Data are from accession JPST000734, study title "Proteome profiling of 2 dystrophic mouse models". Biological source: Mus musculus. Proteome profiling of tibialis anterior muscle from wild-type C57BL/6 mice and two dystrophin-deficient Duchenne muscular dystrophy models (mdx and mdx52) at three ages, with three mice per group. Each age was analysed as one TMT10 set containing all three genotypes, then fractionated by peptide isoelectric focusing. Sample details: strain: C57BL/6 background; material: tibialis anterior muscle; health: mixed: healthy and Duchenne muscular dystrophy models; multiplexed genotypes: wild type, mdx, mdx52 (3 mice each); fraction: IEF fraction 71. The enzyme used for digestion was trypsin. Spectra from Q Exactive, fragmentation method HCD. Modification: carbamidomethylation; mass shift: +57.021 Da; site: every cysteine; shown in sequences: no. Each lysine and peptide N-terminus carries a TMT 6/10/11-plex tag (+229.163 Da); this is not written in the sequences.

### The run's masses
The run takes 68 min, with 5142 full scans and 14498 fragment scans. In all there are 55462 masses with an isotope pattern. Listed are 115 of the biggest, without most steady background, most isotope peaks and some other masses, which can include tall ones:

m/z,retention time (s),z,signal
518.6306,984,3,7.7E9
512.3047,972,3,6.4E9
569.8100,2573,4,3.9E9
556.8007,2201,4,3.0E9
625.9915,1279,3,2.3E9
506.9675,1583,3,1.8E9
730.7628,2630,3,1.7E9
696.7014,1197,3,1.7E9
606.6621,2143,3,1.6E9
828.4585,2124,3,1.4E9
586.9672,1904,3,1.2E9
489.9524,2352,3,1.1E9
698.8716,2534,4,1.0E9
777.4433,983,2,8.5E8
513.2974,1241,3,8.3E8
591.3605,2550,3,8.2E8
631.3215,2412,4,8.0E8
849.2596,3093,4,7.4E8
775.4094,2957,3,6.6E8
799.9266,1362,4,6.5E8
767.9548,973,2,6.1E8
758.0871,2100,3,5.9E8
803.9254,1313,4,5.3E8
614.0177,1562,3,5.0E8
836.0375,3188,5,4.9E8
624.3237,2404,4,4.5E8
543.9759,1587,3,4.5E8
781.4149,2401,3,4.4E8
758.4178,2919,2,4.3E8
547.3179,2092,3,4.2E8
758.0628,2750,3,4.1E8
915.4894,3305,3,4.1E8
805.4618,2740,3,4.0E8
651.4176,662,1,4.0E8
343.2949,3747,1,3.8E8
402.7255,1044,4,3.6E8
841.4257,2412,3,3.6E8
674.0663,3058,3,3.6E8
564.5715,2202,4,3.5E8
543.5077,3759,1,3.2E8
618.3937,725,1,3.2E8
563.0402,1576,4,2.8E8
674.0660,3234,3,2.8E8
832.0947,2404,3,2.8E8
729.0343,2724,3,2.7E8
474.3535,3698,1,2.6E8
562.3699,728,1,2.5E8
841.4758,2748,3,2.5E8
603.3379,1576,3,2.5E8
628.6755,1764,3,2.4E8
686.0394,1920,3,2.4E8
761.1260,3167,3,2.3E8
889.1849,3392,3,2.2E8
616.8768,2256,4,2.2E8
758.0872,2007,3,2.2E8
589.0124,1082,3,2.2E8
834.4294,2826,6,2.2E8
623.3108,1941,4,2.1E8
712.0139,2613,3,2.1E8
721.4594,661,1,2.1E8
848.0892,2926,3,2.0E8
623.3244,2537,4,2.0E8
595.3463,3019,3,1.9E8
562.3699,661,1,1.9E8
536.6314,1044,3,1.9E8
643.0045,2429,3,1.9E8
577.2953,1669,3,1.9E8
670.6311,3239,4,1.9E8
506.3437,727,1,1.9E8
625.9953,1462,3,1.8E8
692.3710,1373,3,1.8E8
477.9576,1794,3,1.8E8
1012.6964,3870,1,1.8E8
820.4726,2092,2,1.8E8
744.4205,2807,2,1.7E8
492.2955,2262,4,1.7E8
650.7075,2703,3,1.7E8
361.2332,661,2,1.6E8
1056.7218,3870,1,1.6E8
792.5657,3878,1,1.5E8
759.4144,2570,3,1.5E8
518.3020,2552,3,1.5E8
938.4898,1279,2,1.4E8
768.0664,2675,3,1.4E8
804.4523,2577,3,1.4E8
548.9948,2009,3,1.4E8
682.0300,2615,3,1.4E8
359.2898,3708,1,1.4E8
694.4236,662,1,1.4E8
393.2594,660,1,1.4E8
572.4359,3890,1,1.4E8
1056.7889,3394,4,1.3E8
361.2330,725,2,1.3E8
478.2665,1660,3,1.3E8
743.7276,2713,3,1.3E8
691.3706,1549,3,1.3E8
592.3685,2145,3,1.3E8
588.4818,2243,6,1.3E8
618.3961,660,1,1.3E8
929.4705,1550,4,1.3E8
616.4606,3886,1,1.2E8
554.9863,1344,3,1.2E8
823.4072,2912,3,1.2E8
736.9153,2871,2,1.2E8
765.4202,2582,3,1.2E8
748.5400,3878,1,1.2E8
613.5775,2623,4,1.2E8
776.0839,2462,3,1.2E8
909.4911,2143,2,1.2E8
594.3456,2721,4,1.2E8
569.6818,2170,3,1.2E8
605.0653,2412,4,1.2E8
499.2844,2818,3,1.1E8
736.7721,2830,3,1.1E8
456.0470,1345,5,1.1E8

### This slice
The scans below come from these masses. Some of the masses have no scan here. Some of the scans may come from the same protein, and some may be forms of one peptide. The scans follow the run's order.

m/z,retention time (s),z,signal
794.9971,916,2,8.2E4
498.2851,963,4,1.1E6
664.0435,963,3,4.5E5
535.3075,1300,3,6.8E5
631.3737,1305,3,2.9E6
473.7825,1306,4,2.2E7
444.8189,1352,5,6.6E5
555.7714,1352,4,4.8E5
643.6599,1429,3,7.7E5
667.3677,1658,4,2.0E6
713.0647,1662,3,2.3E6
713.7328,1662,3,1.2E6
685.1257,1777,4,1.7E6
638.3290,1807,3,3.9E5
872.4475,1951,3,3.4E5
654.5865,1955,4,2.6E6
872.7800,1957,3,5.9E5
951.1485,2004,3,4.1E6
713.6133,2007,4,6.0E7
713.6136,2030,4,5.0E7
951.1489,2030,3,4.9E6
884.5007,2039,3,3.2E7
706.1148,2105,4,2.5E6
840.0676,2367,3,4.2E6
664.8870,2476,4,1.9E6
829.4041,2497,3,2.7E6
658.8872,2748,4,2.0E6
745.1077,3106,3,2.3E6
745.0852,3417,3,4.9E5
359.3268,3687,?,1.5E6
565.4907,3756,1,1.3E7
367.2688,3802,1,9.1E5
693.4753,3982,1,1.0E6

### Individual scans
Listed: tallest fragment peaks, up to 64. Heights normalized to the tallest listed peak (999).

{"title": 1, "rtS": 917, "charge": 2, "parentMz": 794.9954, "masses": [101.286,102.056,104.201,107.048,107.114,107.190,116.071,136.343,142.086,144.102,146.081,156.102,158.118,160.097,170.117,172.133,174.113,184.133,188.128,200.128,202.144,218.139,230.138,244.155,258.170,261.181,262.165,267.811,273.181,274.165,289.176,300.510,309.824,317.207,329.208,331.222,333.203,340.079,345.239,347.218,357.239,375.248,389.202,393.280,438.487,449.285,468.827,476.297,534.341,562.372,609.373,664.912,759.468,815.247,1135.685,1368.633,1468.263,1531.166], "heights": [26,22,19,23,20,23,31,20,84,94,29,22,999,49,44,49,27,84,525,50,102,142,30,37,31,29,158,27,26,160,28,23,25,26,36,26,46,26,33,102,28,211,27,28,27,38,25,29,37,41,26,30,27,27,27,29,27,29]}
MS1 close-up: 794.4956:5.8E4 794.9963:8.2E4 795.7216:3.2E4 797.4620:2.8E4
Fragment assignments: none
Top candidate: unassigned

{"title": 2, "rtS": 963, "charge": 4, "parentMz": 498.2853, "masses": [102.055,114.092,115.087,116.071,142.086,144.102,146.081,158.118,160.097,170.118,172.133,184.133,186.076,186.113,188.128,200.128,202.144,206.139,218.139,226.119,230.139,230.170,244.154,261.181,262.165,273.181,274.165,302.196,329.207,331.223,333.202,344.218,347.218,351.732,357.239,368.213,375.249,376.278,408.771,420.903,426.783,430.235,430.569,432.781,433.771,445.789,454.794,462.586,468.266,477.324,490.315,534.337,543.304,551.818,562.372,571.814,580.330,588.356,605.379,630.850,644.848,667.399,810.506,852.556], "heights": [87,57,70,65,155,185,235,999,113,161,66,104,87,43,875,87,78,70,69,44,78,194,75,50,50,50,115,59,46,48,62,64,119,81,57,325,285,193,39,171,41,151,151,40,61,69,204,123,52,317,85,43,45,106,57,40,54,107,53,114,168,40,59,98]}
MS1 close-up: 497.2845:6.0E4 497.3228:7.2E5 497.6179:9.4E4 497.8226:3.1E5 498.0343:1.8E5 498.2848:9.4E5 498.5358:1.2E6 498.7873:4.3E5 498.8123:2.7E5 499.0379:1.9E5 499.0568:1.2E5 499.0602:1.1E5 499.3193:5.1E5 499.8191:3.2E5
Fragment assignments: E immonium at 102.055; intact tag at 230.170; b2^2+ at 351.732; b5^3+ at 368.213; y1 at 376.278; b7^3+ at 430.235; b7^3+ iso1 at 430.569; b8^3+ at 462.586; y2 at 477.324; b5-NH3^2+ at 543.304; b5^2+ at 551.818; b6-NH3^2+ at 571.814; b6^2+ at 580.330; y3-NH3 at 588.356; y3 at 605.379; b7^2+ at 644.848
Top candidate: KDREDGEPQTK, secure
Source protein: Coiled-coil domain-containing protein 12 (Ccdc12, Q8R344)

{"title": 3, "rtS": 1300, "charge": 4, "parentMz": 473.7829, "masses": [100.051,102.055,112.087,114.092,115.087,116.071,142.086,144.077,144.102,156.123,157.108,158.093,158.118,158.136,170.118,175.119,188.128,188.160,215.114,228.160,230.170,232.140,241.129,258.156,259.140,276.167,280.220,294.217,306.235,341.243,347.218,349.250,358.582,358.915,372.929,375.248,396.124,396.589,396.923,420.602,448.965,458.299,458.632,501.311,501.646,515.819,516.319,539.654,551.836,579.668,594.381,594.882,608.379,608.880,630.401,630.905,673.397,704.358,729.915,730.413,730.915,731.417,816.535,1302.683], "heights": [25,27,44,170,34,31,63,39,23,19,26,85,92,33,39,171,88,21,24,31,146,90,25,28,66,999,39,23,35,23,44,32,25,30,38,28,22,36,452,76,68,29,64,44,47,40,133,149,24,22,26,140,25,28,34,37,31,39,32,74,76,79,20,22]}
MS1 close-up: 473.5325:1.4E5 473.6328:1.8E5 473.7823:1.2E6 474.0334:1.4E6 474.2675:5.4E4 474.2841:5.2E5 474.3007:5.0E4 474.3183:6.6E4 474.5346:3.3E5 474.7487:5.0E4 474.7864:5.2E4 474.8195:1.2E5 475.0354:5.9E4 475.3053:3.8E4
Fragment assignments: E immonium at 102.055; R-NH3 immonium at 112.087; y1-H2O at 157.108; y1-NH3 at 158.093; y1 at 175.119; intact tag at 230.170; y2-H2O at 258.156; y2-NH3 at 259.140; y2 at 276.167; b1^2+ at 294.217; b3^3+ at 358.582; b3^3+ iso1 at 358.915; b4^3+ at 396.923; b5^3+ at 420.602; b6^3+ at 458.299; b7^3+ at 501.311; b7^3+ iso1 at 501.646; b8^3+ at 539.654; b4^2+ at 594.882; b5^2+ at 630.401; b5^2+ iso1 at 630.905; y6 at 704.358
Top candidate: KKEDALEDTR, secure
Source protein: Clusterin (Clu, Q06890)

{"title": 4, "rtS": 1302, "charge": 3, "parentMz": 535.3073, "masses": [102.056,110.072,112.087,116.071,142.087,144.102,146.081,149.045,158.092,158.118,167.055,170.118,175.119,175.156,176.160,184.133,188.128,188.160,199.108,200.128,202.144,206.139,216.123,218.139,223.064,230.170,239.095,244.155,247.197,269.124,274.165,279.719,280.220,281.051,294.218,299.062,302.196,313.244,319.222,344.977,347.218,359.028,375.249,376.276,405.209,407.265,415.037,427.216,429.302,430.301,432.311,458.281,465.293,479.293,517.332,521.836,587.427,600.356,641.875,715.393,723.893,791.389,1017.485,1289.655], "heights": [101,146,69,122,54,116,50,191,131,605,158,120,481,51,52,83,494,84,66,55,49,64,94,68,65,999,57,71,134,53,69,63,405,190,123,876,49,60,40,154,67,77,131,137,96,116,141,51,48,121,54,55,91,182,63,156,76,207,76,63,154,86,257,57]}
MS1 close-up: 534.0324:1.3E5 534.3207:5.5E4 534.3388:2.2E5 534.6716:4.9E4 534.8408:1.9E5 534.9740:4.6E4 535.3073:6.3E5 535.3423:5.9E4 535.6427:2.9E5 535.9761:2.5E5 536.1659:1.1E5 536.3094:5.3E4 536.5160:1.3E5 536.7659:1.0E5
Fragment assignments: E immonium at 102.056; R-NH3 immonium at 112.087; y1-NH3 at 158.092; y1 at 175.119; intact tag at 230.170; b1^2+ at 294.218; y3 at 405.209; b3^2+ at 407.265; b5^2+ at 479.293; b1 at 587.427; b7^2+ at 600.356; b8-H2O^2+ at 641.875; b9^2+ at 715.393; y7 at 791.389; y9 at 1017.485
Top candidate: KPEGSLETER, probable
Source protein: Paralemmin-3 (Palm3, A2TJV2)

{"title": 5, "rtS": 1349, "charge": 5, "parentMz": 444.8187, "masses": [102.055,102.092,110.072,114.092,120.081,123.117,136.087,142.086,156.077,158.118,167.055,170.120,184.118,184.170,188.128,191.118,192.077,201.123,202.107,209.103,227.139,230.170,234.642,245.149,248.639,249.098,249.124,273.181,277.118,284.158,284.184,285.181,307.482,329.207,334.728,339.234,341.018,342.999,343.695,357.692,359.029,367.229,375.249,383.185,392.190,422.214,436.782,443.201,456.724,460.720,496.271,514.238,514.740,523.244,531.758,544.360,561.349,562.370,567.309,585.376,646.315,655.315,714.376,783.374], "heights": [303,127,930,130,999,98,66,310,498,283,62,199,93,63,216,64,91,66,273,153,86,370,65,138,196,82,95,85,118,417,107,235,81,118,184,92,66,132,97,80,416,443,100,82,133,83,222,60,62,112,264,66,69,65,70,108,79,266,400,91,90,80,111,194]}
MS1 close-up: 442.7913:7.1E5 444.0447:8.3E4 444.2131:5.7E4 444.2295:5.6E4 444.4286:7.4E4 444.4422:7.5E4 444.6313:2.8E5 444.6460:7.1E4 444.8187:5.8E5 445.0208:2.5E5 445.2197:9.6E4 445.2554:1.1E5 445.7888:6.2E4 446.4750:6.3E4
Fragment assignments: E immonium at 102.055; H immonium at 110.072; F immonium at 120.081; y1 at 156.077; b1^2+ at 184.118; internal-AH at 209.103; intact tag at 230.170; b2^2+ at 248.639; internal-FE-CO at 249.124; internal-FE at 277.118; b3^2+ at 284.158; y7^3+ at 307.482; a1 at 339.234; b4^2+ at 357.692; b1 at 367.229; y6-H2O^2+ at 383.185; y6^2+ at 392.190; b5^2+ at 422.214; b6-H2O^2+ at 456.724; y7^2+ at 460.720; b2 at 496.271; b7-H2O^2+ at 514.238; b7-H2O^2+ iso1 at 514.740; b7^2+ at 523.244; y9^2+ at 531.758; b3 at 567.309; y5 at 655.315; b4 at 714.376; y6 at 783.374
Top candidate: HEAFESDLAAHQDRVEH, secure
Source protein: Alpha-actinin-3 (Actn3, O88990)

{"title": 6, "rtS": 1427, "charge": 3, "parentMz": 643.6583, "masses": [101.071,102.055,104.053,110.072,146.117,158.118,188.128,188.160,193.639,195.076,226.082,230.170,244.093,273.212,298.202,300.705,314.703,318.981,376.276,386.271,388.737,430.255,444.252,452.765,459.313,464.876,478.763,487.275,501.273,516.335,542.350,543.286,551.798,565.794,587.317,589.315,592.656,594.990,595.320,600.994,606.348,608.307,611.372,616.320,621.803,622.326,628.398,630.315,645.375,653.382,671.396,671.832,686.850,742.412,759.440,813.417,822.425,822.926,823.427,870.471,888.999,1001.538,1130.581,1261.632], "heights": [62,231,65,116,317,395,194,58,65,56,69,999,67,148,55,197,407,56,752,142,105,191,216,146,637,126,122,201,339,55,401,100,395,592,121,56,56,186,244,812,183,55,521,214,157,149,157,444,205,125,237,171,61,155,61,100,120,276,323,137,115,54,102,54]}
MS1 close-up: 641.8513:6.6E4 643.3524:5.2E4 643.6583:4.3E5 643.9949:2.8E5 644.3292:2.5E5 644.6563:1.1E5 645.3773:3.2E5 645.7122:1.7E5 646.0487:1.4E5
Fragment assignments: Q immonium at 101.071; E immonium at 102.055; M immonium at 104.053; b1^2+ at 193.639; intact tag at 230.170; b3^2+ at 314.703; y1 at 376.276; b1 at 386.271; b5^2+ at 444.252; y2-CH4SO at 459.313; b6^2+ at 501.273; b7^2+ at 565.794; y3-CH4SO at 606.348; b3-NH3 at 611.372; b8-NH3^2+ at 621.803; precursor-CH4SO^3+ at 622.326; b3 at 628.398; b8^2+ at 630.315; b4-NH3 at 742.412; b4 at 759.440; b5-NH3 at 870.471; b6 at 1001.538; b7 at 1130.581
Top candidate: RLEMQNEEM[Oxidation]M[Oxidation]K, secure
Source protein: Cardiomyopathy-associated protein 5 (Cmya5, Q70KF4)

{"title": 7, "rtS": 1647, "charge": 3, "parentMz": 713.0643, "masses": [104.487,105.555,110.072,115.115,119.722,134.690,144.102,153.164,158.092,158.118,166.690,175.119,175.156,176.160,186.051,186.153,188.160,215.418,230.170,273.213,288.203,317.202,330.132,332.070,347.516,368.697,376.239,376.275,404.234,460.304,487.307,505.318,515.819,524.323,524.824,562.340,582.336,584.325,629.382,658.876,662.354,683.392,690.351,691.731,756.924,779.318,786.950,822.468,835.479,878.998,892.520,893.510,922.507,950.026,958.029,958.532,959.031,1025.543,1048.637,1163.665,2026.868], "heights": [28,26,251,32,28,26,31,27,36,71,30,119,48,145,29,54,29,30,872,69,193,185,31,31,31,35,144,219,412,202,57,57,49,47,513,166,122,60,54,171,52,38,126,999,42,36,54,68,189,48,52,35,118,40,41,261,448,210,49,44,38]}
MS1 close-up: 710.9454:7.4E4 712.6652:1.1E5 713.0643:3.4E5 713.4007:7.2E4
Fragment assignments: intact tag at 230.170; b1 at 317.202; a2 at 376.239; y1 at 376.275; b2 at 404.234; y4^2+ at 460.304; y2-H2O at 487.307; y2 at 505.318; y5-H2O^2+ at 515.819; y5^2+ at 524.824; y3 at 562.340; y6^2+ at 582.336; b4-CH4SO at 584.325; b5-CH4SO at 683.392; precursor-CH4SO^3+ at 691.731; b8-CH4SO at 1025.543; y5 at 1048.637; y6 at 1163.665
Top candidate: SSPM[Oxidation]VQVDEKGEK, secure
Source protein: La-related protein 4 (Larp4, Q8BWW4)

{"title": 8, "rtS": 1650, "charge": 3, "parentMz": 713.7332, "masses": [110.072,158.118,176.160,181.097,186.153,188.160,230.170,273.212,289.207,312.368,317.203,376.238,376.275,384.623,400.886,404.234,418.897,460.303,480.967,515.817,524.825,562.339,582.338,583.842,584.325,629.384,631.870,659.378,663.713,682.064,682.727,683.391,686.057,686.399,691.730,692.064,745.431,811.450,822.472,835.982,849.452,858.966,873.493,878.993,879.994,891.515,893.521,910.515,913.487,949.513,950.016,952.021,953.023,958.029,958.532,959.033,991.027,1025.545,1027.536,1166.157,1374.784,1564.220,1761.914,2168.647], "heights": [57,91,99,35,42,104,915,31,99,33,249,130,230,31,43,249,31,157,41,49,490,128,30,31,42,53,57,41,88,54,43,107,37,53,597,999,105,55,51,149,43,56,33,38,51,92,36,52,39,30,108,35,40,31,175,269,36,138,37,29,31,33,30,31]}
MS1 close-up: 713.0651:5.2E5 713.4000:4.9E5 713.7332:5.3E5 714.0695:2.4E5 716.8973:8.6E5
Fragment assignments: intact tag at 230.170; a1 at 289.207; b1 at 317.203; a2 at 376.238; y1 at 376.275; b2 at 404.234; y4^2+ at 460.303; y5-H2O^2+ at 515.817; y5^2+ at 524.825; y3 at 562.339; y6^2+ at 582.338; b4-CH4SO at 584.325; y7^2+ at 631.870; b5-CH4SO at 683.391; precursor-CH4SO^3+ at 691.730; precursor-CH4SO^3+ iso1 at 692.064; y9^2+ at 745.431; b6-CH4SO at 811.450; y11-NH3^2+ at 858.966; b7-CH4SO at 910.515; b8-CH4SO at 1025.545; b12 at 1761.914
Top candidate: SSPM[Oxidation]VQVDEKGEK with an M+2 precursor, probable / SSP[Oxidation]MVQVDEKGEK with an M+2 precursor, outside chance
The site of the modification is ambiguous.
Source protein: La-related protein 4 (Larp4, Q8BWW4)

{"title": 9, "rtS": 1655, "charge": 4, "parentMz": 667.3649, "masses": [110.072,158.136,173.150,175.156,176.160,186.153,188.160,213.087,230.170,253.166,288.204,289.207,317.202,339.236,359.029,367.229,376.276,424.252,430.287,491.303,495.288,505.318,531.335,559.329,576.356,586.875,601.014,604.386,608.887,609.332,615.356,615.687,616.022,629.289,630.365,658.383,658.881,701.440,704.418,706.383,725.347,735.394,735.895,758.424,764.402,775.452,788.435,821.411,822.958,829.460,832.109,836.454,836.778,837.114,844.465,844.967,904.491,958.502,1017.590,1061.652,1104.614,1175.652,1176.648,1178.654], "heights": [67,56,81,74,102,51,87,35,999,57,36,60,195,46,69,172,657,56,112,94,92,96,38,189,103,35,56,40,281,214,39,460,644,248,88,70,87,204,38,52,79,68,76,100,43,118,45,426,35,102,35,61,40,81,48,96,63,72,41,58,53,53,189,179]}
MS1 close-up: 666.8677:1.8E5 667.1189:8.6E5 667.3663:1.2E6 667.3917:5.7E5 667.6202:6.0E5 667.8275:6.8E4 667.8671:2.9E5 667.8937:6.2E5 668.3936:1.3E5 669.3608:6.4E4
Fragment assignments: H immonium at 110.072; intact tag at 230.170; a1 at 339.236; b1 at 367.229; y1 at 376.276; b2 at 424.252; y2 at 491.303; b3 at 495.288; y3 at 604.386; y7^2+ at 608.887; b4 at 609.332; y12^3+ at 616.022; y4 at 701.440; b5 at 706.383; y10^2+ at 788.435; b6 at 821.411
Top candidate: HGANPDLR[Deamidated]DEDGKTPLDK, favoured / HGANPDLRDEDGKTPLDK with an M+1 precursor, outside chance
The extra dalton could be deamidation or an isotope peak.
Source protein: E3 ubiquitin-protein ligase HECTD1 (Hectd1, Q69ZR2)

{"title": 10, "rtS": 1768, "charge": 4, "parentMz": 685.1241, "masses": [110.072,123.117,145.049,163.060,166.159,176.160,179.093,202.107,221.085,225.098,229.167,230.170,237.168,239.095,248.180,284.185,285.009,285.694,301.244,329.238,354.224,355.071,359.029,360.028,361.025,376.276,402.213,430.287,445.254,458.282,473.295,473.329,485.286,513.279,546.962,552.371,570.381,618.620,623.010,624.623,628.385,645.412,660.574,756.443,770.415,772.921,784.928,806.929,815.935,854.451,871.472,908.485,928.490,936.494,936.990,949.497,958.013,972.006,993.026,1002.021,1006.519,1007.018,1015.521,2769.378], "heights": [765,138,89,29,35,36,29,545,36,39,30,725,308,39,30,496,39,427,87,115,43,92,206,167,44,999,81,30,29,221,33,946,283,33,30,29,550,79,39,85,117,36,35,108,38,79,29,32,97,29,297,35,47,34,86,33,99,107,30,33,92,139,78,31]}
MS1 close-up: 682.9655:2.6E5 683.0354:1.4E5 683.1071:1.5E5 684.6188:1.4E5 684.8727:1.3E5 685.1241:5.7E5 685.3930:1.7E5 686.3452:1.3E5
Fragment assignments: H immonium at 110.072; internal-SH at 225.098; intact tag at 230.170; y2^2+ at 237.168; y3^2+ at 285.694; a1 at 301.244; b1 at 329.238; y4^2+ at 354.224; y1 at 376.276; a2 at 430.287; b2 at 458.282; y2 at 473.329; y3-H2O at 552.371; y3 at 570.381; b4 at 628.385; b5 at 756.443; b11-H2O^2+ at 806.929; b11^2+ at 815.935; b6-NH3 at 854.451; b6 at 871.472; b7 at 928.490; b14^2+ at 936.494; b14^2+ iso1 at 936.990; b15^2+ at 972.006; b16-H2O^2+ at 1006.519; b16-NH3^2+ at 1007.018; b16^2+ at 1015.521
Top candidate: VELGQN[Deamidated]GEEKSPSGASHPPK with an M+1 precursor, probable
Source protein: CapZ-interacting protein (Rcsd1, Q3UZA1)

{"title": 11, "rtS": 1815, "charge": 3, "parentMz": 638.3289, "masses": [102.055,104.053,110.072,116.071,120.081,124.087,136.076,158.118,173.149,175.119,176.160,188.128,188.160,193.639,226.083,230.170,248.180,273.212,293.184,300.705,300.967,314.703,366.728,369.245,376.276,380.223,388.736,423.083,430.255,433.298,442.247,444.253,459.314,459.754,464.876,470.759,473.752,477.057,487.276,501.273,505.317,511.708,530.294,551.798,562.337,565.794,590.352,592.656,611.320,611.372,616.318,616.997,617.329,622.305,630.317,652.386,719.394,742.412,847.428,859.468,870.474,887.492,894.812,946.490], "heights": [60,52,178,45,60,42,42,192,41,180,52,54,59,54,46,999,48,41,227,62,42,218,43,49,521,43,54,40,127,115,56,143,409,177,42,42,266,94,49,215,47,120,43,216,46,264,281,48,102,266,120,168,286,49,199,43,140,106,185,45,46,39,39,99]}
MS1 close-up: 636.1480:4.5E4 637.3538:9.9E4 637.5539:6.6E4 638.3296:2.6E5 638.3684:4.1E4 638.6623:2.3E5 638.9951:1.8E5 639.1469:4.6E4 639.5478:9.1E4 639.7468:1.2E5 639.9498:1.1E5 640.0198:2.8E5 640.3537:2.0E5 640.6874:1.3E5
Relative to scan 6, this peptide measures about 15.99 Da lighter. Recurring here: that scan's b1^2+, b3^2+, b5^2+, b6^2+, b7^2+, b8^2+ and y1.
Fragment assignments: E immonium at 102.055; M immonium at 104.053; b1^2+ at 193.639; intact tag at 230.170; b3^2+ at 314.703; y1 at 376.276; b4^2+ at 380.223; b5^2+ at 444.253; b6^2+ at 501.273; b7^2+ at 565.794; y3-CH4SO at 590.352; b3-NH3 at 611.372; precursor-CH4SO^3+ at 616.997; precursor-CH4SO^3+ iso1 at 617.329; b8^2+ at 630.317; y4-CH4SO at 719.394; b4-NH3 at 742.412; b5-NH3 at 870.474; b5 at 887.492
Top candidate: RLEMQNEEM[Oxidation]MK, uncertain / RLEMQNEEMM[Oxidation]K, uncertain
The site of the modification is ambiguous.
Source protein: Cardiomyopathy-associated protein 5 (Cmya5, Q70KF4)

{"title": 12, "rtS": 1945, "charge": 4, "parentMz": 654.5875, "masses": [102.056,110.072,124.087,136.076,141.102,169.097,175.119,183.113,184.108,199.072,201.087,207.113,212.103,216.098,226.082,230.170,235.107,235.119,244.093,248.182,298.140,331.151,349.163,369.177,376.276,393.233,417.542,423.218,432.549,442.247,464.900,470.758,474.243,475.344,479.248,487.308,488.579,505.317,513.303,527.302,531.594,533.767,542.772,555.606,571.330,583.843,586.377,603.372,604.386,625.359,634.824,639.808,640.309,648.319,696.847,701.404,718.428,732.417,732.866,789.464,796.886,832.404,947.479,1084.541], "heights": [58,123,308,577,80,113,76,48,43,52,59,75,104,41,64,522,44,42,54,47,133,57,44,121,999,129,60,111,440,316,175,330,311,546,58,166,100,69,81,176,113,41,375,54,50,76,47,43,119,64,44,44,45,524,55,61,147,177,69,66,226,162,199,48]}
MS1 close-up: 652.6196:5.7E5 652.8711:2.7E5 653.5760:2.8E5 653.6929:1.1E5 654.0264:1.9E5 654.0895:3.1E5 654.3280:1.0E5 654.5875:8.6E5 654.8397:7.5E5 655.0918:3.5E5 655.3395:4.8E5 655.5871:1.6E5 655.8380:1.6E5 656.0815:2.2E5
Fragment assignments: E immonium at 102.056; H immonium at 110.072; Y immonium at 136.076; internal-PA-CO at 141.102; internal-PA at 169.097; internal-PN-CO at 184.108; internal-AE at 201.087; internal-AY-CO at 207.113; internal-PN at 212.103; internal-NE-CO at 216.098; internal-NE-H2O at 226.082; intact tag at 230.170; internal-AY at 235.107; internal-HP at 235.119; internal-NE at 244.093; internal-PAE at 298.140; internal-HPN at 349.163; internal-PAEA at 369.177; y1 at 376.276; b9^3+ at 432.549; b10^3+ at 464.900; b6^2+ at 474.243; y2 at 475.344; b11^3+ at 488.579; b12^3+ at 531.594; b7-H2O^2+ at 533.767; b7^2+ at 542.772; y3-H2O at 586.377; y3 at 604.386; b9-NH3^2+ at 639.808; b9-NH3^2+ iso1 at 640.309; b9^2+ at 648.319; b10^2+ at 696.847; y4-NH3 at 701.404; y4 at 718.428; y5 at 789.464; b12^2+ at 796.886; b13^2+ at 832.404; b6 at 947.479; b7 at 1084.541
Top candidate: GPYREDHPNPAEAYANEVK, secure
Source protein: 5-phosphohydroxy-L-lysine phospho-lyase (Phykpl, Q8R1K4)

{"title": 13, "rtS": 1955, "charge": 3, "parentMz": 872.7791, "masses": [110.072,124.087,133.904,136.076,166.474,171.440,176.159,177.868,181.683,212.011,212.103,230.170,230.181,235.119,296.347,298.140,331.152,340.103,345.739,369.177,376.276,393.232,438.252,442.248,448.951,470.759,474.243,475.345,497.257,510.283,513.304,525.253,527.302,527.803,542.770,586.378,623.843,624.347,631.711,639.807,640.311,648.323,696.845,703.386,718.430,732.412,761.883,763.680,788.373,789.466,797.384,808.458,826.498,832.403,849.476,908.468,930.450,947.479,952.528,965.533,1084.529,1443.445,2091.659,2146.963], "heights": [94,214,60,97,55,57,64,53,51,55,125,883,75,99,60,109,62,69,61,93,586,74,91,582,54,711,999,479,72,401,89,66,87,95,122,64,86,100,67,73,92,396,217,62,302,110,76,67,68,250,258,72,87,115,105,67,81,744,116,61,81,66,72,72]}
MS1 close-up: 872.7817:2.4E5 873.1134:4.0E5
Fragment assignments: H immonium at 110.072; Y immonium at 136.076; internal-PN at 212.103; intact tag at 230.170; internal-HP at 235.119; internal-PAE at 298.140; internal-PAEA at 369.177; y1 at 376.276; b6^2+ at 474.243; y2 at 475.345; b7^2+ at 542.770; y3-H2O at 586.378; b9-NH3^2+ at 639.807; b9-NH3^2+ iso1 at 640.311; b9^2+ at 648.323; b10^2+ at 696.845; y4 at 718.430; b12-NH3^2+ at 788.373; y5 at 789.466; b13^2+ at 832.403; b6-NH3 at 930.450; b6 at 947.479; y6 at 952.528; b7 at 1084.529
Top candidate: GPYREDHPNPAEAYANEVK with an M+1 precursor, secure
Source protein: 5-phosphohydroxy-L-lysine phospho-lyase (Phykpl, Q8R1K4)

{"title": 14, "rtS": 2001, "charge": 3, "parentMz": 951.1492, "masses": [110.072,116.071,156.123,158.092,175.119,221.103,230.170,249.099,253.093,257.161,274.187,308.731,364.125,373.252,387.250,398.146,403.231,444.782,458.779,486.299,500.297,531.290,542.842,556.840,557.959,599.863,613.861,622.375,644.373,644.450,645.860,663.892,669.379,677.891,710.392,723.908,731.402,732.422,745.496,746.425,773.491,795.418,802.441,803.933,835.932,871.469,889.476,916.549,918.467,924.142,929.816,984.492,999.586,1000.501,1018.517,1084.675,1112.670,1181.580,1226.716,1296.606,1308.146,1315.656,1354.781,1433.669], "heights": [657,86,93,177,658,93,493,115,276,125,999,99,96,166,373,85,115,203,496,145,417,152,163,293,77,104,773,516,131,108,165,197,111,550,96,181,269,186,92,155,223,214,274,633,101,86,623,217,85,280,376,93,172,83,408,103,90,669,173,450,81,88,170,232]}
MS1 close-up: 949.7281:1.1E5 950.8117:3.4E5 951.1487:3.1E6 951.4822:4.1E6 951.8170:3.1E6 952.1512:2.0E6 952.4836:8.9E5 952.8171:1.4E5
Fragment assignments: H immonium at 110.072; y1-NH3 at 158.092; y1 at 175.119; intact tag at 230.170; internal-HD at 253.093; y2-NH3 at 257.161; y2 at 274.187; b3^2+ at 387.250; y3 at 403.231; b4^2+ at 458.779; y4 at 531.290; y5 at 644.373; b2 at 644.450; b7^2+ at 645.860; y6 at 731.402; a3 at 745.496; b3 at 773.491; y7 at 802.441; b10^2+ at 835.932; y8-H2O at 871.469; y8 at 889.476; b4 at 916.549; precursor-CH4SO^3+ at 929.816; b5-CH4SO at 999.586; y9-H2O at 1000.501; y9 at 1018.517; b6-CH4SO at 1112.670; y10 at 1181.580; b7-CH4SO at 1226.716; y11 at 1296.606; b8-CH4SO at 1354.781; y12 at 1433.669
Top candidate: GKEE[Methyl]M[Oxidation]LNQHDYESASLQEVR, probable
Source protein: Alpha-actinin-3 (Actn3, O88990)

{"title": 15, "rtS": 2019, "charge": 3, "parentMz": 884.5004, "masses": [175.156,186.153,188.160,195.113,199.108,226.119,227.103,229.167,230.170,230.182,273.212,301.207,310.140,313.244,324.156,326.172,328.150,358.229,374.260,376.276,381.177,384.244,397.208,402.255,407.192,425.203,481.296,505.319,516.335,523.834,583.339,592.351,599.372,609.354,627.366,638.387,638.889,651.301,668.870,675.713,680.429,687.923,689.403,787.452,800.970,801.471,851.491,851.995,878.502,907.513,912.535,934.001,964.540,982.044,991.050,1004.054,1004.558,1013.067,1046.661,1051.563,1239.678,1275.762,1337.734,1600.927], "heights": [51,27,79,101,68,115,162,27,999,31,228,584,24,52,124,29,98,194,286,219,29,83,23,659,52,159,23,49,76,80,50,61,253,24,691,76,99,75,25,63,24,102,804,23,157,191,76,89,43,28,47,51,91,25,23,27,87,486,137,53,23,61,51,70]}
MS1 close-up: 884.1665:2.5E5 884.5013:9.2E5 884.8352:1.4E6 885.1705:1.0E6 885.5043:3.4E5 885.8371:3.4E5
Fragment assignments: internal-PP at 195.113; internal-TP at 199.108; internal-PQ at 226.119; internal-PE at 227.103; intact tag at 230.170; a1 at 273.212; b1 at 301.207; internal-PET-H2O at 310.140; internal-PPE at 324.156; internal-PEV at 326.172; internal-PET at 328.150; a2 at 374.260; y1 at 376.276; b2-H2O at 384.244; b2 at 402.255; internal-PPET at 425.203; b3-H2O at 481.296; y2 at 505.319; y5^2+ at 523.834; y3 at 592.351; a4 at 599.372; b4-H2O at 609.354; b4 at 627.366; y7^2+ at 638.387; y7^2+ iso1 at 638.889; internal-PPETPE at 651.301; y8^2+ at 687.923; y4 at 689.403; y10^2+ at 800.970; y10^2+ iso1 at 801.471; y11^2+ at 851.491; y11^2+ iso1 at 851.995; precursor-H2O^3+ at 878.502; internal-PEVTQK at 912.535; y13^2+ at 964.540; b14^2+ at 982.044; y14-H2O^2+ at 1004.054; y14-NH3^2+ at 1004.558; y14^2+ at 1013.067; y5 at 1046.661; b8 at 1051.563; y7 at 1275.762; y10 at 1600.927
Top candidate: ATPQPPETPEVTQKPSEK, secure
Source protein: Cardiomyopathy-associated protein 5 (Cmya5, Q70KF4)

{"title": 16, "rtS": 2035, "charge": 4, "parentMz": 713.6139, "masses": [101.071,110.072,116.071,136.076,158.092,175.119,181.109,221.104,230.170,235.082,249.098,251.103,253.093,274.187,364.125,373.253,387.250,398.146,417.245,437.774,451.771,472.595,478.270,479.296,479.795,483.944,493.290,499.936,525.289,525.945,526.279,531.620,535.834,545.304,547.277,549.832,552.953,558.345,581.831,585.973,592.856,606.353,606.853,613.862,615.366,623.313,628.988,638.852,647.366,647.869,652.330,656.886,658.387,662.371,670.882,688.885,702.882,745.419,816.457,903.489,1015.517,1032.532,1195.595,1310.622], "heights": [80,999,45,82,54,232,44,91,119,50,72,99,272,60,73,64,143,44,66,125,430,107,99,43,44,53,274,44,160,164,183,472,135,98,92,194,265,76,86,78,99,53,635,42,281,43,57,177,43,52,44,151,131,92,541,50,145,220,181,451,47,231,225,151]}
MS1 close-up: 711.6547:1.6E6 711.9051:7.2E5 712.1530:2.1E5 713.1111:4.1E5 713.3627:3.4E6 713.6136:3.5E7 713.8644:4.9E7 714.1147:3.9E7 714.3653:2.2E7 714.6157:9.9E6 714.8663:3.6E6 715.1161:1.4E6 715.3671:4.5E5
Same neutral mass as scan 14, at another charge. A modification may sit on another residue here, which would move the fragments between the two sites. Shared peaks include scan 14's b3^2+, y1 and y2.
Fragment assignments: Q immonium at 101.071; H immonium at 110.072; Y immonium at 136.076; y1-NH3 at 158.092; y1 at 175.119; intact tag at 230.170; internal-HD at 253.093; y2 at 274.187; b3^2+ at 387.250; y3 at 417.245; b4^2+ at 451.771; b5^2+ at 525.289; y4 at 545.304; b10^3+ at 552.953; b6^2+ at 581.831; b7^2+ at 638.852; y5 at 658.387; b8^2+ at 702.882; y6 at 745.419; y7 at 816.457; y8 at 903.489; y9 at 1032.532; y10 at 1195.595; y11 at 1310.622
Top candidate: GKEEM[Oxidation]LNQHDYESASLQE[Methyl]VR, probable
Source protein: Alpha-actinin-3 (Actn3, O88990)

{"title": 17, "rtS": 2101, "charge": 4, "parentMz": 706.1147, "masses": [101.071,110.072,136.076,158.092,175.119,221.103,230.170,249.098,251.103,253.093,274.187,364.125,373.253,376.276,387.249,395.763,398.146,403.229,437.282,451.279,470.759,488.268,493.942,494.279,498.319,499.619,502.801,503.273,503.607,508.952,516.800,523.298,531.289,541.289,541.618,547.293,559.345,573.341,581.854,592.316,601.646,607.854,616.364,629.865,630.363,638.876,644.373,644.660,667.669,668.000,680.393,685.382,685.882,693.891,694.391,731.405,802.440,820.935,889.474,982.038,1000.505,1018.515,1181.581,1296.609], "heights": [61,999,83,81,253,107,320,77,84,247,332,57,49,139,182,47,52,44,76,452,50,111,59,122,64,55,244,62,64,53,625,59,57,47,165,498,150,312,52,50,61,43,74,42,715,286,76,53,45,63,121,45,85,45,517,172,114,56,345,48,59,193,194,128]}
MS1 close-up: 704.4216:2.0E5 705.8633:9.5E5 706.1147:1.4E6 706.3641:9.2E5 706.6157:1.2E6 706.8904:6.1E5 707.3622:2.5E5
Relative to scan 14, this peptide measures about 30.00 Da lighter. The peaks in common include that scan's y4, y5, y6, y7, y8, y9, y10 and y11.
Fragment assignments: Q immonium at 101.071; H immonium at 110.072; Y immonium at 136.076; y1-NH3 at 158.092; y1 at 175.119; intact tag at 230.170; y2 at 274.187; b3^2+ at 387.249; y3 at 403.229; y4 at 531.289; y5 at 644.373; b8-H2O^2+ at 685.882; y6 at 731.405; y7 at 802.440; y8 at 889.474; y9-H2O at 1000.505; y9 at 1018.515; y10 at 1181.581; y11 at 1296.609
Top candidate: GKEEMLNQHDYESASLQEVR, probable
Source protein: Alpha-actinin-3 (Actn3, O88990)

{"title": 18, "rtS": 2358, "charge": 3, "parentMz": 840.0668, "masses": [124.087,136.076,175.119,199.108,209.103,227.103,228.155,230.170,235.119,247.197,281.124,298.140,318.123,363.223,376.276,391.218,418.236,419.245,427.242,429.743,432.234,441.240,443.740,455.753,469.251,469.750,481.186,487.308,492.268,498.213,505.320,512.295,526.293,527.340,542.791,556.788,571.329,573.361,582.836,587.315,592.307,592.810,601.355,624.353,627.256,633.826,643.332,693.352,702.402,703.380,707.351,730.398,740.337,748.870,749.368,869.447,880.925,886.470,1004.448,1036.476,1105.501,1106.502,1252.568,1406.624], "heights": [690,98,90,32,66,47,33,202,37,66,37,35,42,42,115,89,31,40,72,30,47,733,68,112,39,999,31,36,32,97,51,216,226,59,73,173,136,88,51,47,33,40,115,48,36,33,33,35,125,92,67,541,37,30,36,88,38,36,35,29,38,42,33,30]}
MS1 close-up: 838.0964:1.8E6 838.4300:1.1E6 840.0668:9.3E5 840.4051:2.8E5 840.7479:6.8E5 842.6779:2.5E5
Fragment assignments: Y immonium at 136.076; y1 at 175.119; intact tag at 230.170; y2-NH3 at 318.123; b5^2+ at 443.740; y3-NH3 at 481.186; b6^2+ at 492.268; y3 at 498.213; b7^2+ at 556.788; b2-NH3 at 587.315; b8^2+ at 592.307; b8^2+ iso1 at 592.810; y4 at 627.256; b9-H2O^2+ at 633.826; b10^2+ at 707.351; y5 at 740.337; b11-H2O^2+ at 748.870; b11-NH3^2+ at 749.368; b5-NH3 at 869.447; b13-H2O^2+ at 880.925; b5 at 886.470; y7 at 1004.448; y8 at 1105.501; y8 iso1 at 1106.502; y11 at 1406.624
Top candidate: W[Dioxidation]RPANPEATETYTLEYCR, probable
Source protein: Cardiomyopathy-associated protein 5 (Cmya5, Q70KF4)

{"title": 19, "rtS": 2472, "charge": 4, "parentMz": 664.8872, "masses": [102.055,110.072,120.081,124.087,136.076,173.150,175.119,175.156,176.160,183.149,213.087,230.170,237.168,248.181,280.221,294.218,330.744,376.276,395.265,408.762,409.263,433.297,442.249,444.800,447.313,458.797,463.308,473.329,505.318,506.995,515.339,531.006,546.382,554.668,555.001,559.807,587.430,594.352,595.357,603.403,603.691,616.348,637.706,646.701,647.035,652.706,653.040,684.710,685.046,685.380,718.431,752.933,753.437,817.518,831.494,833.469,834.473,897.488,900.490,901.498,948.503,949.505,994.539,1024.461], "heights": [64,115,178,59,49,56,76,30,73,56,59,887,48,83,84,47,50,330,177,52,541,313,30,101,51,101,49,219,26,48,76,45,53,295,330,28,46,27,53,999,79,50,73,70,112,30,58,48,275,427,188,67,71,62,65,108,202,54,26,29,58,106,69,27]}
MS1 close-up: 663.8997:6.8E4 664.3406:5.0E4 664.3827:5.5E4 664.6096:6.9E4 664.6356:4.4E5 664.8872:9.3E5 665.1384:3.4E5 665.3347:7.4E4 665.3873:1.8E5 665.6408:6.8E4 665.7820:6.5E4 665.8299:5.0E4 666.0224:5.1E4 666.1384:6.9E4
Fragment assignments: E immonium at 102.055; F immonium at 120.081; intact tag at 230.170; b1^2+ at 294.218; y1 at 376.276; b3^2+ at 409.263; y2 at 433.297; b4^2+ at 458.797; b5^2+ at 515.339; y3 at 546.382; b8^3+ at 554.668; b8^3+ iso1 at 555.001; b1 at 587.430; b6^2+ at 595.357; y4 at 603.403; b9^3+ at 603.691; b10^3+ at 646.701; b10^3+ iso1 at 647.035; b11^3+ at 685.046; b11^3+ iso1 at 685.380; y5 at 718.431; b3 at 817.518; b8^2+ at 831.494; y7 at 994.539
Top candidate: KTEVLCKDFEDGIGK with an M+1 precursor, secure
Source protein: Carnitine O-palmitoyltransferase 2, mitochondrial (Cpt2, Q3UDA8)

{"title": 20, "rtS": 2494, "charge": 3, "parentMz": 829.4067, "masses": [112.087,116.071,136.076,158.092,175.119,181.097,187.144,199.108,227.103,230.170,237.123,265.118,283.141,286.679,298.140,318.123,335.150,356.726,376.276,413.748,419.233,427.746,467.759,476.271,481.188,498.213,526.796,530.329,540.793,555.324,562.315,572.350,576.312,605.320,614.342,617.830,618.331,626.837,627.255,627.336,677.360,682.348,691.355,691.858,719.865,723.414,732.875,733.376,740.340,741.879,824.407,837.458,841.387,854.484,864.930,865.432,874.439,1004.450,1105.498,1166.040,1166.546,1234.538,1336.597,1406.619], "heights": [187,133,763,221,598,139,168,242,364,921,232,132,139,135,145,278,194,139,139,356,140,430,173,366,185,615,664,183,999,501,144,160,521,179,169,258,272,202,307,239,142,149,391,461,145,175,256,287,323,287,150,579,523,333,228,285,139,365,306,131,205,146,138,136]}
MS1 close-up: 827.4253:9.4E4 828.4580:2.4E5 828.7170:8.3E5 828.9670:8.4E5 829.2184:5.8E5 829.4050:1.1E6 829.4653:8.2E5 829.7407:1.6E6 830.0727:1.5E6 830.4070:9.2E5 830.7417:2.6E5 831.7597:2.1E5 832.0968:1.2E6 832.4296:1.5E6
Against scan 18, this peptide measures about 31.98 Da lighter. Shared peaks include that scan's y1, y3, y4, y5, y7, y8 and y11. Moved by the same mass, divided by the ion's charge: that scan's b5 to 854.484, b5^2+ to 427.746, b6^2+ to 476.271, b7^2+ to 540.793, b8^2+ to 576.312.
Fragment assignments: R-NH3 immonium at 112.087; Y immonium at 136.076; y1-NH3 at 158.092; y1 at 175.119; internal-PE-CO at 199.108; internal-PE at 227.103; intact tag at 230.170; internal-TY-CO at 237.123; internal-TY at 265.118; internal-PAN at 283.141; b2^2+ at 286.679; internal-PEA at 298.140; y2-NH3 at 318.123; y2 at 335.150; b5-NH3^2+ at 419.233; b5^2+ at 427.746; b6-NH3^2+ at 467.759; b6^2+ at 476.271; y3-NH3 at 481.188; y3 at 498.213; b7^2+ at 540.793; b2-NH3 at 555.324; b2 at 572.350; b8^2+ at 576.312; b9-H2O^2+ at 617.830; b9-H2O^2+ iso1 at 618.331; b9^2+ at 626.837; y4 at 627.255; b9^2+ iso1 at 627.336; b10-H2O^2+ at 682.348; b10^2+ at 691.355; b10^2+ iso1 at 691.858; b4-NH3 at 723.414; b11-H2O^2+ at 732.875; b11-H2O^2+ iso1 at 733.376; y5 at 740.340; b11^2+ at 741.879; b5-NH3 at 837.458; y6 at 841.387; b5 at 854.484; b13-H2O^2+ at 864.930; b13-H2O^2+ iso1 at 865.432; y7 at 1004.450; y8 at 1105.498; y9 at 1234.538; y11 at 1406.619
Top candidate: WRPANPEATETYTLEYCR, secure
Source protein: Cardiomyopathy-associated protein 5 (Cmya5, Q70KF4)

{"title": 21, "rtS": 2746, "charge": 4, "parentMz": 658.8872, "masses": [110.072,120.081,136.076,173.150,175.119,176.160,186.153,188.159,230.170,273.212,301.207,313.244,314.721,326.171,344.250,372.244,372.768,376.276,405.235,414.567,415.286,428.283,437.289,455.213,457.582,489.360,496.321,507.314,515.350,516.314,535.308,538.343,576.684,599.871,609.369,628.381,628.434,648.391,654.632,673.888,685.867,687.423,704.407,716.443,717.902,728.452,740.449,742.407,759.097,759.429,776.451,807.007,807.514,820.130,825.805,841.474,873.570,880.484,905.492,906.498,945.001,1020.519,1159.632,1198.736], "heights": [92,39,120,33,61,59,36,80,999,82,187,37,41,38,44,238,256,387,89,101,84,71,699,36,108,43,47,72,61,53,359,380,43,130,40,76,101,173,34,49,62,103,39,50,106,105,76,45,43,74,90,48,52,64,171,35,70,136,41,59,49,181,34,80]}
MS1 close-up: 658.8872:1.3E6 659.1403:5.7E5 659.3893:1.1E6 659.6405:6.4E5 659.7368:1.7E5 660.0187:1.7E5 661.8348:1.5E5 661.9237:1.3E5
Fragment assignments: Y immonium at 136.076; intact tag at 230.170; a1 at 273.212; b1 at 301.207; y3-NH3^2+ at 314.721; internal-PLD at 326.171; a2 at 344.250; b2 at 372.244; y4^2+ at 372.768; y1 at 376.276; internal-GK at 415.286; y5-H2O^2+ at 428.283; y5^2+ at 437.289; internal-PLDE at 455.213; a3 at 507.314; y2-NH3 at 515.350; b3 at 535.308; y10^3+ at 538.343; y11^3+ at 576.684; y8^2+ at 599.871; y3-NH3 at 628.434; b4 at 648.391; precursor-NH3^4+ at 654.632; b9^2+ at 717.902; b5-NH3 at 759.429; b5 at 776.451; y10^2+ at 807.007; y10^2+ iso1 at 807.514; y5 at 873.570; b12^2+ at 880.484; b6 at 905.492; b13^2+ at 945.001; b7 at 1020.519; y8 at 1198.736
Top candidate: AAYLQEN[Deamidated]GKPLDEVLRK, secure
Source protein: Annexin A1 (Anxa1, P10107)

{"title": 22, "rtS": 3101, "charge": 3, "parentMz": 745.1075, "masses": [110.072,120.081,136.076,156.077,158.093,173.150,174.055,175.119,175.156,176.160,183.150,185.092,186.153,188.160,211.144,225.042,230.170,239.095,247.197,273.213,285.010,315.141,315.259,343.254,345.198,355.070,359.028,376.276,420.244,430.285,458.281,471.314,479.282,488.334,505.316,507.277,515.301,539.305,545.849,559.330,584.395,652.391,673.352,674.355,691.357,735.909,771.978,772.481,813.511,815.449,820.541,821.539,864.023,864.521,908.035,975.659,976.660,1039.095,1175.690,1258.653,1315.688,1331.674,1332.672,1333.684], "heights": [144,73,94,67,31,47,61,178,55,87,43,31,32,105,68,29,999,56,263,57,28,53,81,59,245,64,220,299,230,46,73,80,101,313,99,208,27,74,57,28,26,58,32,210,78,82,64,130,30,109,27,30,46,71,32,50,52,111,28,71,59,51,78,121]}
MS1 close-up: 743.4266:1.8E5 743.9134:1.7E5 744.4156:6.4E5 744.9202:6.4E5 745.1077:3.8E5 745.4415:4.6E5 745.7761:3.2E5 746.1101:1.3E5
Fragment assignments: intact tag at 230.170; y1 at 376.276; b1 at 420.244; a2 at 479.282; y4^2+ at 488.334; y2 at 505.316; b2 at 507.277; y5^2+ at 545.849; b4-H2O at 673.352; b4 at 691.357; y9^2+ at 771.978; y11^2+ at 864.023; y11^2+ iso1 at 864.521; y4 at 975.659; y4 iso1 at 976.660; b9 at 1258.653
Top candidate: W[Trp->Kynurenin]SPSPLIEDLKEK, probable
Source protein: Acyl-Coenzyme A dehydrogenase family, member 12 (Acad12, D3Z7X0)

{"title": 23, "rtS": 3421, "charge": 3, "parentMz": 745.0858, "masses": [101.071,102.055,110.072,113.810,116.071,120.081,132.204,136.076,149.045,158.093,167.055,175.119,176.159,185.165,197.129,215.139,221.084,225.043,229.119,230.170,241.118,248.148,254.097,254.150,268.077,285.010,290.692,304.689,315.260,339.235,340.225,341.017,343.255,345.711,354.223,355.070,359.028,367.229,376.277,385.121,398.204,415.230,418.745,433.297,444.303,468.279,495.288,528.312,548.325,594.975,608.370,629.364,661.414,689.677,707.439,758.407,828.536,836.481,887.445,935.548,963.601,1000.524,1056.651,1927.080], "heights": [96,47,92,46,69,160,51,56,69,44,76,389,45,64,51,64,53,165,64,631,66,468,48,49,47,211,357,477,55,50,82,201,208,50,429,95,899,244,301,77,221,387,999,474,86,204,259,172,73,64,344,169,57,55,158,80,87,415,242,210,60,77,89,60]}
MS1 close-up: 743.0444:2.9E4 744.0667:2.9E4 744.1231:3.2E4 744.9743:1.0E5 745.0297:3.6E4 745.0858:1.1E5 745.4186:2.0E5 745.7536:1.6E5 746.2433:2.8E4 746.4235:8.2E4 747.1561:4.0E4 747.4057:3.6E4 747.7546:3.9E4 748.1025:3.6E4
Fragment assignments: Q immonium at 101.071; E immonium at 102.055; H immonium at 110.072; y1-NH3 at 158.093; y1 at 175.119; internal-TL-H2O at 197.129; internal-TL at 215.139; internal-VE at 229.119; intact tag at 230.170; internal-PE[Methyl] at 241.118; b2^2+ at 248.148; b3^2+ at 304.689; a1 at 339.235; b4-NH3^2+ at 345.711; b4^2+ at 354.223; b1 at 367.229; y3-NH3 at 398.204; y3 at 415.230; b5^2+ at 418.745; b6^2+ at 468.279; b2 at 495.288; y4 at 528.312; b3 at 608.370; y5 at 629.364; b4 at 707.439; y6 at 758.407; b5 at 836.481; y7 at 887.445; b6 at 935.548; y8 at 1000.524
Top candidate: HQLVEVIGQLEETLPE[Methyl]R, probable
Source protein: Synemin (Synm, Q70IV5)

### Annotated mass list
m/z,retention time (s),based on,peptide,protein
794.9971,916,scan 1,no label,-
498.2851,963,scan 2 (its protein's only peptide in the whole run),KDREDGEPQTK,Ccdc12 (rests on one peptide)
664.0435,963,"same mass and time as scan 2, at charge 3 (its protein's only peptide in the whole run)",KDREDGEPQTK,Ccdc12 (rests on one peptide)
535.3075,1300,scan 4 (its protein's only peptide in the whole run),KPEGSLETER,Palm3 (rests on one peptide)
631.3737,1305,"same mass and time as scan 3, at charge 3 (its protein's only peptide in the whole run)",KKEDALEDTR,Clu (rests on one peptide)
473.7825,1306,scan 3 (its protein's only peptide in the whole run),KKEDALEDTR,Clu (rests on one peptide)
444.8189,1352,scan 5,HEAFESDLAAHQDRVEH,Actn3
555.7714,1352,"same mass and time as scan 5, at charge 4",HEAFESDLAAHQDRVEH,Actn3
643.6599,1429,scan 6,RLEMQNEEM[Oxidation]M[Oxidation]K,Cmya5
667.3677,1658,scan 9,HGANPDLR[Deamidated]DEDGKTPLDK (uncertain),Hectd1
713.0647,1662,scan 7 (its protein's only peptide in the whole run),SSPM[Oxidation]VQVDEKGEK,Larp4 (rests on one peptide)
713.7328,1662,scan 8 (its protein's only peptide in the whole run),SSPM[Oxidation]VQVDEKGEK with an M+2 precursor (site uncertain),Larp4 (rests on one peptide)
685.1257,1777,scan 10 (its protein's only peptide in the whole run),VELGQN[Deamidated]GEEKSPSGASHPPK with an M+1 precursor,Rcsd1 (rests on one peptide)
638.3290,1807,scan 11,RLEMQNEEM[Oxidation]MK (site uncertain),Cmya5
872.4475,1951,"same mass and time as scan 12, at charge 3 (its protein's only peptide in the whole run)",GPYREDHPNPAEAYANEVK,Phykpl (rests on one peptide)
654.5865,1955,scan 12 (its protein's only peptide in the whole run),GPYREDHPNPAEAYANEVK,Phykpl (rests on one peptide)
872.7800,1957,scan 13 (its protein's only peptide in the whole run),GPYREDHPNPAEAYANEVK with an M+1 precursor,Phykpl (rests on one peptide)
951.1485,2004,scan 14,GKEE[Methyl]M[Oxidation]LNQHDYESASLQEVR,Actn3
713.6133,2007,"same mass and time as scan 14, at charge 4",GKEE[Methyl]M[Oxidation]LNQHDYESASLQEVR,Actn3
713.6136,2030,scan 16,GKEEM[Oxidation]LNQHDYESASLQE[Methyl]VR,Actn3
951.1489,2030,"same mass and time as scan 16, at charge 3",GKEEM[Oxidation]LNQHDYESASLQE[Methyl]VR,Actn3
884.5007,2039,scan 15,ATPQPPETPEVTQKPSEK,Cmya5
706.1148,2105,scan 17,GKEEMLNQHDYESASLQEVR,Actn3
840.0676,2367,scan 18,W[Dioxidation]RPANPEATETYTLEYCR,Cmya5
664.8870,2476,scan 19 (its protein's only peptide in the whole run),KTEVLCKDFEDGIGK with an M+1 precursor,Cpt2 (rests on one peptide)
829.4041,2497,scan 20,WRPANPEATETYTLEYCR,Cmya5
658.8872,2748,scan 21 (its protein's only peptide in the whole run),AAYLQEN[Deamidated]GKPLDEVLRK,Anxa1 (rests on one peptide)
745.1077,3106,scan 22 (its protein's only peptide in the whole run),W[Trp->Kynurenin]SPSPLIEDLKEK,Acad12 (rests on one peptide)
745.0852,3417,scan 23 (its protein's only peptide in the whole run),HQLVEVIGQLEETLPE[Methyl]R,Synm (rests on one peptide)
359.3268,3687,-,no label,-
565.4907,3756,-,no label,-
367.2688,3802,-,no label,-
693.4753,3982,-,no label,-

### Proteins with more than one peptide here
- Scans 5, 14, 16 and 17: 2 peptides of Alpha-actinin-3 (Actn3, O88990). These scans cover residues 425-444 and 450-466 of its 900 residues.
- Scans 6, 11, 15, 18 and 20: 3 peptides of Cardiomyopathy-associated protein 5 (Cmya5, Q70KF4). These scans cover residues 1938-1955, 3257-3267 and 3495-3512 of its 3739 residues.